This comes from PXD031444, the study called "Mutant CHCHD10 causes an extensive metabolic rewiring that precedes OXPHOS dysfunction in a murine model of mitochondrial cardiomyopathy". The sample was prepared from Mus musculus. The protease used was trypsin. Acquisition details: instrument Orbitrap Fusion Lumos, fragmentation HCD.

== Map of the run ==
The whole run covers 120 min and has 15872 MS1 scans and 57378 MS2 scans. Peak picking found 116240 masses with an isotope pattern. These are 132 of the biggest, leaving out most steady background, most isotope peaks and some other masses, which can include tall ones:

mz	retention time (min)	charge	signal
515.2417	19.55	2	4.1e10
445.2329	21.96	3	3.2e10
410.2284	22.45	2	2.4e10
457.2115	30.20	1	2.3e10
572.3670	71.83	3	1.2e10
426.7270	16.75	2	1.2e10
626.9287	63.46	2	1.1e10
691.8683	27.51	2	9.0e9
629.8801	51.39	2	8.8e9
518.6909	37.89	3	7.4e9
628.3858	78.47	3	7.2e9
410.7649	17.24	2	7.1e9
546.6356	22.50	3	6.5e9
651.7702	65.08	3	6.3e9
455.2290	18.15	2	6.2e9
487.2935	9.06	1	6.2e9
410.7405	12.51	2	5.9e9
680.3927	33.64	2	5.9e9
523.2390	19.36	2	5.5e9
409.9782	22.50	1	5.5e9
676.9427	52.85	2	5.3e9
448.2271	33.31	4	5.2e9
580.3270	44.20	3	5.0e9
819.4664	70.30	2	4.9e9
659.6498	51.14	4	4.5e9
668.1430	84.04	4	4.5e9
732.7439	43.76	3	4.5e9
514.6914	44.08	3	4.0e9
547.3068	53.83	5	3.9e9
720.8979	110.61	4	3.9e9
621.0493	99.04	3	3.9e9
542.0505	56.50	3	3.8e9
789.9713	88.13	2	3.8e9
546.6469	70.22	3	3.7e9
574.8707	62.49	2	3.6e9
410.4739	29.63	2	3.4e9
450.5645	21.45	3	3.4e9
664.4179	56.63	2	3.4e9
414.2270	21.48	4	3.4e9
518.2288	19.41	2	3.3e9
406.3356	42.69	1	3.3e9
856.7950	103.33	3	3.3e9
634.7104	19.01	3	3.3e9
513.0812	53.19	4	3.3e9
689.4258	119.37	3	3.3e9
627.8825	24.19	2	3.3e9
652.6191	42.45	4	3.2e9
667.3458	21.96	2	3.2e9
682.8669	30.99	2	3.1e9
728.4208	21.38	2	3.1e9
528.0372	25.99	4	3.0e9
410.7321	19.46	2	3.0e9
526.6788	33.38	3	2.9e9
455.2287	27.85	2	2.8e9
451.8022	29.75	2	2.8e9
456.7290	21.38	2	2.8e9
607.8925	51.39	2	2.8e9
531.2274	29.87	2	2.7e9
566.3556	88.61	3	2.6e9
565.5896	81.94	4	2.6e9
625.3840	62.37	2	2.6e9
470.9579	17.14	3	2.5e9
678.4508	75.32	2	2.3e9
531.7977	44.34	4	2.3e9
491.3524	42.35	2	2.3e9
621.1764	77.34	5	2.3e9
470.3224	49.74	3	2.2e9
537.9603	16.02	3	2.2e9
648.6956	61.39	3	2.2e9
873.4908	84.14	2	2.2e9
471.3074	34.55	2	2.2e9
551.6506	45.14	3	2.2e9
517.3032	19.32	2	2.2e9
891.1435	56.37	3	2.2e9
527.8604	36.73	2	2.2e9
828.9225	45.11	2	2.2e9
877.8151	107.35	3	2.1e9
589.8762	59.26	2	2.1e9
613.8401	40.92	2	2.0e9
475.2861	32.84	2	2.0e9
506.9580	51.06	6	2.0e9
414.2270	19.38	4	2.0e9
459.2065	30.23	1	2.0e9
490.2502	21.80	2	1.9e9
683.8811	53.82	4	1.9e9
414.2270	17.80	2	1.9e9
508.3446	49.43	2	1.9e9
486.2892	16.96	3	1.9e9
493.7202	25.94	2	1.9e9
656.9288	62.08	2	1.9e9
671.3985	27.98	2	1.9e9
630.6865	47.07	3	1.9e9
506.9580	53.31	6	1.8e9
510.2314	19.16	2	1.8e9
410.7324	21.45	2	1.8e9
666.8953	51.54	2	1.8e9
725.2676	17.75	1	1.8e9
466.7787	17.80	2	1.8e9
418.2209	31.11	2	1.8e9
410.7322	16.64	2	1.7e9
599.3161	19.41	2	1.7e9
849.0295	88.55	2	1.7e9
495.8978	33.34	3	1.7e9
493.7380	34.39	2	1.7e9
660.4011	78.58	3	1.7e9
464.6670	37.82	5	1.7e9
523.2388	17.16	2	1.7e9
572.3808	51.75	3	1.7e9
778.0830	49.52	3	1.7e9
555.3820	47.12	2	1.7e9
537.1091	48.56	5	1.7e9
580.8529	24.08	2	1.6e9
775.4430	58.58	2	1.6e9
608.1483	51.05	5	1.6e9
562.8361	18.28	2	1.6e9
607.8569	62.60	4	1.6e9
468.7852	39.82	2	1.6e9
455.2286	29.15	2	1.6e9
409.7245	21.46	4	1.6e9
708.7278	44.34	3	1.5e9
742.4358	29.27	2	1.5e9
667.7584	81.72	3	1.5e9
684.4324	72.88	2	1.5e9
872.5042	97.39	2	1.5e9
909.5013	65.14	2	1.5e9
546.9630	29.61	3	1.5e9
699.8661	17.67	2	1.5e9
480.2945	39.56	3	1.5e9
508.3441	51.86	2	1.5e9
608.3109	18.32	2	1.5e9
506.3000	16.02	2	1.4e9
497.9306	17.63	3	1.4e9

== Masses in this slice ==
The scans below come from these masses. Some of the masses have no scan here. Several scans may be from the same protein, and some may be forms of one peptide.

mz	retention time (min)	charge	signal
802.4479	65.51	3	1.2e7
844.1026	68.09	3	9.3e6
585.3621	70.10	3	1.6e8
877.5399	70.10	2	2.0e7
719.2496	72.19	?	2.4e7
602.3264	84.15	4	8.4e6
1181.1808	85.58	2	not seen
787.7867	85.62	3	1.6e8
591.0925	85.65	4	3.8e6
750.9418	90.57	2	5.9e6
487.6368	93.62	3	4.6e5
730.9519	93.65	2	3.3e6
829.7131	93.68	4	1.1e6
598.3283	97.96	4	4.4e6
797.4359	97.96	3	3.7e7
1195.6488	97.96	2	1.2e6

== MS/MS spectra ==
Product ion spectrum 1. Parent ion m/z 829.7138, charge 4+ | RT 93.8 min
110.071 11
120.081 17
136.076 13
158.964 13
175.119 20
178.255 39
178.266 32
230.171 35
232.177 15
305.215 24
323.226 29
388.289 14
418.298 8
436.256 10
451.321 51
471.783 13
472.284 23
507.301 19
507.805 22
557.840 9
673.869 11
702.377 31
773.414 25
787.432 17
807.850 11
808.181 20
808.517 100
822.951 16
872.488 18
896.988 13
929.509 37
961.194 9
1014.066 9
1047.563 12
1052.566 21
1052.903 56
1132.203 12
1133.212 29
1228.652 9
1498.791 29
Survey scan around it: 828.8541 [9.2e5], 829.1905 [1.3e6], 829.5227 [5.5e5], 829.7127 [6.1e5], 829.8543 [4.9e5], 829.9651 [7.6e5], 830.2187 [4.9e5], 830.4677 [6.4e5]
Peptide: [+304.2071]-MYK[+304.2071]EEGLNAFYK[+304.2071]GVAPLWMR
Assignment confidence: 0.99
Protein: Solute carrier family 25 member 3 (Slc25a3, Q8VEM8)
Peak identities:
- 175.119: y1
- 702.377: y5
- 773.414: y6
- 872.488: y7
- 929.509: y8
- 1014.066: y15++
- 436.256: b1
- 673.869: b6++
- 787.432: b8++
- 822.951: b9++
- 507.805: b3-NH3++
- 120.081: imm. F
- 136.076: imm. Y
- 305.215: whole tag

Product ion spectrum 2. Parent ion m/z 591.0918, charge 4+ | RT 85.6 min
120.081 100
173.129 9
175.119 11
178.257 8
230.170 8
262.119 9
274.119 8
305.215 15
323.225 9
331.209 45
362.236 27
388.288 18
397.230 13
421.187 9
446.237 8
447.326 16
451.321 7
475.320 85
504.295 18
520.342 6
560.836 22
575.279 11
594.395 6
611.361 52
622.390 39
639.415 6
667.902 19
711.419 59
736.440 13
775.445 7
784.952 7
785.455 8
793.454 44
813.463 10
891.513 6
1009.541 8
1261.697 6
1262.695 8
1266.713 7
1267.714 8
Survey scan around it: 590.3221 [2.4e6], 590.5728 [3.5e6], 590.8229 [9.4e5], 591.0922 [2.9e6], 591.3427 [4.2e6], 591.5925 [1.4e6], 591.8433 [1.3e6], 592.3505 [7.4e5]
Peptide: [+304.2071]-GIFNGFSITLK[+304.2071]EDGVR
Assignment confidence: 0.99
Protein: Solute carrier family 25 member 3 (Slc25a3, Q8VEM8)
Peak identities:
- 175.119: y1
- 331.209: y3
- 446.237: y4
- 575.279: y5
- 504.295: y6++
- 560.836: y7++
- 611.361: y8++
- 667.902: y9++
- 711.419: y10++
- 784.952: y11++
- 813.463: y12++
- 362.236: b1
- 475.320: b2
- 622.390: b3
- 793.454: b5
- 775.445: b5-H2O
- 1009.541: b7-H2O
- 447.326: a2
- 594.395: a3
- 262.119: internal-FN
- 120.081: imm. F
- 305.215: whole tag
- 785.455: y11++ 13C

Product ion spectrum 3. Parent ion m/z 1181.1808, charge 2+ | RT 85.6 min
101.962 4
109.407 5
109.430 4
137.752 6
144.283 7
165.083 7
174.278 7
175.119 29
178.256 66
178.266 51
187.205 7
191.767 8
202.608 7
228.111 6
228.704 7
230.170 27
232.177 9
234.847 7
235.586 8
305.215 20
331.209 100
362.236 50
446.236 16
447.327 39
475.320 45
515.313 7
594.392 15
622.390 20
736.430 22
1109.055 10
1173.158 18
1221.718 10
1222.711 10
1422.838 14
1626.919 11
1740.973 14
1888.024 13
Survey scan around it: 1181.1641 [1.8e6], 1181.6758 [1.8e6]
The same neutral mass as scan 2, at another charge and at about the same time. Shared peaks include that scan's b1, b2, b3, y1, y3 and y4.
Peptide: [+304.2071]-GIFNGFSITLK[+304.2071]EDGVR
Assignment confidence: 0.99
Protein: Solute carrier family 25 member 3 (Slc25a3, Q8VEM8)
Peak identities:
- 175.119: y1
- 331.209: y3
- 446.236: y4
- 1221.718: y8
- 362.236: b1
- 475.320: b2
- 622.390: b3
- 736.430: b4
- 447.327: a2
- 594.392: a3
- 305.215: whole tag
- 1222.711: y8 13C

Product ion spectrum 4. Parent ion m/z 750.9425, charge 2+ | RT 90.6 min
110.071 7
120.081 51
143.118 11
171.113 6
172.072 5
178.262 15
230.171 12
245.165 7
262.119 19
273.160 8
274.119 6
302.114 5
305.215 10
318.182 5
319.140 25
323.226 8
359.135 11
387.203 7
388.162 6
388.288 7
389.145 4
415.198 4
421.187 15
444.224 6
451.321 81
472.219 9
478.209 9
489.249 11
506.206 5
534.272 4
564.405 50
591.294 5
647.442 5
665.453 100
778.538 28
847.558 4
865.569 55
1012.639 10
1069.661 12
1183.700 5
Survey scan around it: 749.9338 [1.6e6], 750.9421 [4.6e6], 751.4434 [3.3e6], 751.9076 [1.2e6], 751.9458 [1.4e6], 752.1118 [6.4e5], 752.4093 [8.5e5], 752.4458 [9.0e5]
Peptide: GIFNGFSITLK[+304.2071]
Assignment confidence: 0.99
Protein: Solute carrier family 25 member 3 (Slc25a3, Q8VEM8)
Peak identities:
- 451.321: y1
- 564.405: y2
- 665.453: y3
- 778.538: y4
- 865.569: y5
- 1012.639: y6
- 1069.661: y7
- 1183.700: y8
- 171.113: b2
- 318.182: b3
- 489.249: b5
- 647.442: y3-H2O
- 847.558: y5-H2O
- 415.198: b4-NH3
- 472.219: b5-NH3
- 143.118: a2
- 172.072: internal-NG
- 262.119: internal-FN
- 319.140: internal-FNG
- 120.081: imm. F
- 305.215: whole tag

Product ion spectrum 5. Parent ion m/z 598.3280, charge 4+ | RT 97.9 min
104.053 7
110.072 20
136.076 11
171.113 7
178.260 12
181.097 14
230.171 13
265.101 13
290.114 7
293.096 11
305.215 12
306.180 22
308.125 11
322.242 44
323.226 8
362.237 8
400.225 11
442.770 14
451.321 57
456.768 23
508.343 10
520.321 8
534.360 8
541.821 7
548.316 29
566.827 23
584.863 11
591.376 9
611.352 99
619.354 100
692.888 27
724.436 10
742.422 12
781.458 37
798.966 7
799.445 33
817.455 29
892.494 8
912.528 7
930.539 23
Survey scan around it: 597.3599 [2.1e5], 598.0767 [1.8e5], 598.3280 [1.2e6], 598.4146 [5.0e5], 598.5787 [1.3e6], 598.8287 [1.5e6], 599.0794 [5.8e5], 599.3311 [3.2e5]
Peptide: [+304.2071]-GWAPTLIGYSMQGLC[+57.0215]K[+304.2071]
Assignment confidence: 0.99
Protein: Solute carrier family 25 member 3 (Slc25a3, Q8VEM8)
Peak identities:
- 451.321: y1
- 611.352: y2
- 306.180: y2++
- 724.436: y3
- 781.458: y4
- 362.237: b1
- 548.316: b2
- 619.354: b3
- 817.455: b5
- 930.539: b6
- 892.494: y5-NH3
- 799.445: b5-H2O
- 912.528: b6-H2O
- 520.321: a2
- 171.113: internal-IG
- 290.114: internal-GYS-H2O
- 308.125: internal-GYS
- 104.053: imm. M
- 136.076: imm. Y
- 305.215: whole tag

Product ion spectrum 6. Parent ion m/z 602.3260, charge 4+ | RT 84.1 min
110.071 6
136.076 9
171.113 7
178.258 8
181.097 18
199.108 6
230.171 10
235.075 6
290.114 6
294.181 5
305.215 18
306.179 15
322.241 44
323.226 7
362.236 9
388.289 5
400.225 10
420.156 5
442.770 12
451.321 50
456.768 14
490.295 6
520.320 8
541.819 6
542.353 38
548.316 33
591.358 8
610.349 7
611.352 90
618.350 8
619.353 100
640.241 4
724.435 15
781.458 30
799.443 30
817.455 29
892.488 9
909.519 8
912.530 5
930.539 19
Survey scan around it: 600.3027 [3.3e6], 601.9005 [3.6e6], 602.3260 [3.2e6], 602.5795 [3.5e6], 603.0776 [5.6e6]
Compared with scan 5, this peptide measures about 15.99 Da heavier. Recurring here: that scan's b3, b5, b6, y1, y2, y2++, y3 and y4.
Peptide: [+304.2071]-GWAPTLIGYSM[+15.9949]QGLC[+57.0215]K[+304.2071]
Assignment confidence: 0.99
Protein: Solute carrier family 25 member 3 (Slc25a3, Q8VEM8)
Peak identities:
- 451.321: y1
- 611.352: y2
- 306.179: y2++
- 724.435: y3
- 781.458: y4
- 909.519: y5
- 362.236: b1
- 548.316: b2
- 619.353: b3
- 817.455: b5
- 930.539: b6
- 892.488: y5-NH3
- 799.443: b5-H2O
- 912.530: b6-H2O
- 520.320: a2
- 591.358: a3
- 171.113: internal-IG
- 181.097: internal-PT-H2O
- 199.108: internal-PT
- 235.075: internal-SM[+15.9949]
- 420.156: internal-SM[+15.9949]QG
- 136.076: imm. Y
- 305.215: whole tag

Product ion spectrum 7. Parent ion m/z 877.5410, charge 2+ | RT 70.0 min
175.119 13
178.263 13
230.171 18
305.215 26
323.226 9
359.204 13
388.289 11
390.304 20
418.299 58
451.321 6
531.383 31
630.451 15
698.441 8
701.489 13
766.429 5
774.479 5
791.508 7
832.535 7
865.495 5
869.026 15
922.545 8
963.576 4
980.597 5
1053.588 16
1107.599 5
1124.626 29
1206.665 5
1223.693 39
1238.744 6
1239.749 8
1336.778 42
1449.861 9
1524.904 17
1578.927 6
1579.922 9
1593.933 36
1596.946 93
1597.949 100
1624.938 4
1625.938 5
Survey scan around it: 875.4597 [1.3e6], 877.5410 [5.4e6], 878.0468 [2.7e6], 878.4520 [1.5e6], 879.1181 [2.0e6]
Peptide: [+304.2071]-LIVAMMK[+304.2071]PSR
Assignment confidence: 0.99
Protein: Annexin A5 (Anxa5, P48036)
Peak identities:
- 175.119: y1
- 359.204: y3
- 791.508: y4
- 922.545: y5
- 1053.588: y6
- 1124.626: y7
- 1223.693: y8
- 1336.778: y9
- 418.299: b1
- 531.383: b2
- 630.451: b3
- 701.489: b4
- 832.535: b5
- 963.576: b6
- 698.441: b7++
- 774.479: y4-NH3
- 1107.599: y7-NH3
- 1206.665: y8-NH3
- 390.304: a1
- 869.026: parent-NH3++
- 766.429: internal-AMMK[+304.2071]
- 305.215: whole tag

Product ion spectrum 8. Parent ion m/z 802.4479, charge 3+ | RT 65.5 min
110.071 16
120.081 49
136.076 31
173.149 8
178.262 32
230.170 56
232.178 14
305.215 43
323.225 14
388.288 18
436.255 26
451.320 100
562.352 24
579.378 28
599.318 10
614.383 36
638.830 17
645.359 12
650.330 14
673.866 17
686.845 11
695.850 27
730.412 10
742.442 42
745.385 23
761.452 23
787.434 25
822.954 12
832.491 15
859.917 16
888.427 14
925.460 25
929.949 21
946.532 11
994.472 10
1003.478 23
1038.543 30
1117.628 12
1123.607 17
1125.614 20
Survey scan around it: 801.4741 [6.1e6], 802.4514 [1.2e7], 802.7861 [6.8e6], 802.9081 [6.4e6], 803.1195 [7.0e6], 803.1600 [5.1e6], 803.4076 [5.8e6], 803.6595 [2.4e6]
Relative to scan 1, this peptide measures about 910.50 Da lighter. The peaks in common include that scan's b1, b6++, b8++ and b9++.
Peptide: [+304.2071]-MYK[+304.2071]EEGLNAFYK[+304.2071]
Assignment confidence: 0.99
Protein: Solute carrier family 25 member 3 (Slc25a3, Q8VEM8)
Peak identities:
- 451.320: y1
- 614.383: y2
- 761.452: y3
- 832.491: y4
- 946.532: y5
- 436.255: b1
- 599.318: b2
- 645.359: b5++
- 673.866: b6++
- 730.412: b7++
- 787.434: b8++
- 822.954: b9++
- 120.081: imm. F
- 136.076: imm. Y
- 305.215: whole tag

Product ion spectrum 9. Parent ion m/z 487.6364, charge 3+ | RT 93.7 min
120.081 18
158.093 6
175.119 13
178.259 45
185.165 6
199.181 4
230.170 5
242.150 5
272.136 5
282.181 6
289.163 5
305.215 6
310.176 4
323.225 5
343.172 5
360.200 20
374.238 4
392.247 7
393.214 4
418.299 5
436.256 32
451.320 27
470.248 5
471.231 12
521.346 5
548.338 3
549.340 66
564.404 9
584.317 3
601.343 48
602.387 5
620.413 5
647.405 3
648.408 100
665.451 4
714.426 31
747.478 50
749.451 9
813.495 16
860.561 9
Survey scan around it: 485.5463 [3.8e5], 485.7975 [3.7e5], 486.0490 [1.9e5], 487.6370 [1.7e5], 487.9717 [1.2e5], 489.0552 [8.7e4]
Peptide: [+304.2071]-MLVVLLQANR
Assignment confidence: 0.99
Protein: Annexin A5 (Anxa5, P48036)
Peak identities:
- 175.119: y1
- 289.163: y2
- 360.200: y3
- 601.343: y5
- 714.426: y6
- 813.495: y7
- 436.256: b1
- 549.340: b2
- 648.408: b3
- 747.478: b4
- 860.561: b5
- 158.093: y1-NH3
- 272.136: y2-NH3
- 343.172: y3-NH3
- 470.248: y4-H2O
- 471.231: y4-NH3
- 584.317: y5-NH3
- 521.346: a2
- 620.413: a3
- 242.150: internal-LQ
- 305.215: whole tag

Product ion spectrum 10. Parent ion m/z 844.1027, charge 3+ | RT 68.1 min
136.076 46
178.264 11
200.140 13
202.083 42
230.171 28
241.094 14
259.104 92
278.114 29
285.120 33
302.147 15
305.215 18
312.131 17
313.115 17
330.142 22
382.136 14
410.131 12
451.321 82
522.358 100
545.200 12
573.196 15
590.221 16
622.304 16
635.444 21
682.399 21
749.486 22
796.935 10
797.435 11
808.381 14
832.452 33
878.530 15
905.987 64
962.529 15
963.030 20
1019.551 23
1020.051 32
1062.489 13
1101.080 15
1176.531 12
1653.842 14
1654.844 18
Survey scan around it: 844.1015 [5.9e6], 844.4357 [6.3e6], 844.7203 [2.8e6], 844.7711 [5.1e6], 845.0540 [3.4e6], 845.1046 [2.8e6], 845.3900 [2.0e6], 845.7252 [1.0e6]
Peptide: SNGAYNIFANDRESIENLAK[+304.2071]
Assignment confidence: 0.99
Protein: Nidogen-1 (Nid1, P10493)
Peak identities:
- 451.321: y1
- 522.358: y2
- 635.444: y3
- 749.486: y4
- 878.530: y5
- 682.399: y9++
- 796.935: y11++
- 832.452: y12++
- 905.987: y13++
- 962.529: y14++
- 1019.551: y15++
- 1101.080: y16++
- 202.083: b2
- 259.104: b3
- 330.142: b4
- 241.094: b3-H2O
- 312.131: b4-H2O
- 313.115: b4-NH3
- 590.221: b6-NH3
- 302.147: a4
- 278.114: internal-YN
- 136.076: imm. Y
- 305.215: whole tag
- 797.435: y11++ 13C
- 963.030: y14++ 13C
- 1020.051: y15++ 13C

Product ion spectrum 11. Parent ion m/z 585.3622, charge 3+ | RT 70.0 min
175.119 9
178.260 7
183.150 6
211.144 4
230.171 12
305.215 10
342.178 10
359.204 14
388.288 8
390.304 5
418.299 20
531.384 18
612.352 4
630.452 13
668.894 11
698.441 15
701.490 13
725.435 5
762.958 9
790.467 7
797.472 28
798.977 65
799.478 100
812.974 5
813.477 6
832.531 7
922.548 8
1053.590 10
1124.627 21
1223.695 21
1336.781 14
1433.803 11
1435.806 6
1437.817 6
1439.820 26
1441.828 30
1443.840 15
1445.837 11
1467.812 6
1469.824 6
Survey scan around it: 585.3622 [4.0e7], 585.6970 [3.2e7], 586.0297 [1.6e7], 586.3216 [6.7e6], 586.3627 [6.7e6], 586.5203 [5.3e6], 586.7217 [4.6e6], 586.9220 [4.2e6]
Same neutral mass as scan 7, in a different charge state and at about the same time. Recurring here: that scan's b7++, y1, y3, y5, y6, y7, y8 and y9.
Peptide: [+304.2071]-LIVAMMK[+304.2071]PSR
Assignment confidence: 0.99
Protein: Annexin A5 (Anxa5, P48036)
Peak identities:
- 175.119: y1
- 359.204: y3
- 922.548: y5
- 1053.590: y6
- 1124.627: y7
- 1223.695: y8
- 612.352: y8++
- 1336.781: y9
- 668.894: y9++
- 418.299: b1
- 531.384: b2
- 630.452: b3
- 701.490: b4
- 832.531: b5
- 698.441: b7++
- 342.178: y3-NH3
- 390.304: a1
- 305.215: whole tag

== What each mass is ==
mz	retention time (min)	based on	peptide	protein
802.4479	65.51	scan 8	[+304.2071]-MYK[+304.2071]EEGLNAFYK[+304.2071]	Slc25a3
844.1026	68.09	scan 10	SNGAYNIFANDRESIENLAK[+304.2071]	Nid1
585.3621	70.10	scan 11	[+304.2071]-LIVAMMK[+304.2071]PSR	Anxa5
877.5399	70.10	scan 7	[+304.2071]-LIVAMMK[+304.2071]PSR	Anxa5
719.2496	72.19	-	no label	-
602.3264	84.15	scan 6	[+304.2071]-GWAPTLIGYSM[+15.9949]QGLC[+57.0215]K[+304.2071]	Slc25a3
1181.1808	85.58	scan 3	[+304.2071]-GIFNGFSITLK[+304.2071]EDGVR	Slc25a3
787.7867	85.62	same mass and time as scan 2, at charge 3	[+304.2071]-GIFNGFSITLK[+304.2071]EDGVR	Slc25a3
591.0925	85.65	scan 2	[+304.2071]-GIFNGFSITLK[+304.2071]EDGVR	Slc25a3
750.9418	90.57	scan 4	GIFNGFSITLK[+304.2071]	Slc25a3
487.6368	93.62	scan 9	[+304.2071]-MLVVLLQANR	Anxa5
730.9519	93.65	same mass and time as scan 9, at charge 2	[+304.2071]-MLVVLLQANR	Anxa5
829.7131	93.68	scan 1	[+304.2071]-MYK[+304.2071]EEGLNAFYK[+304.2071]GVAPLWMR	Slc25a3
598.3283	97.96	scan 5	[+304.2071]-GWAPTLIGYSMQGLC[+57.0215]K[+304.2071]	Slc25a3
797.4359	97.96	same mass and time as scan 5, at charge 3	[+304.2071]-GWAPTLIGYSMQGLC[+57.0215]K[+304.2071]	Slc25a3
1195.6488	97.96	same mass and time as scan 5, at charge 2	[+304.2071]-GWAPTLIGYSMQGLC[+57.0215]K[+304.2071]	Slc25a3

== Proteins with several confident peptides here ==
- Scans 1, 2, 3, 4, 5, 6 and 8: 5 peptides of Solute carrier family 25 member 3 (Slc25a3, Q8VEM8). These scans cover residues 97-112, 117-132 and 202-221 of its 357 residues.
- Scans 7, 9 and 11: 2 peptides of Annexin A5 (Anxa5, P48036). These scans cover residues 78-87 and 150-159 of its 319 residues.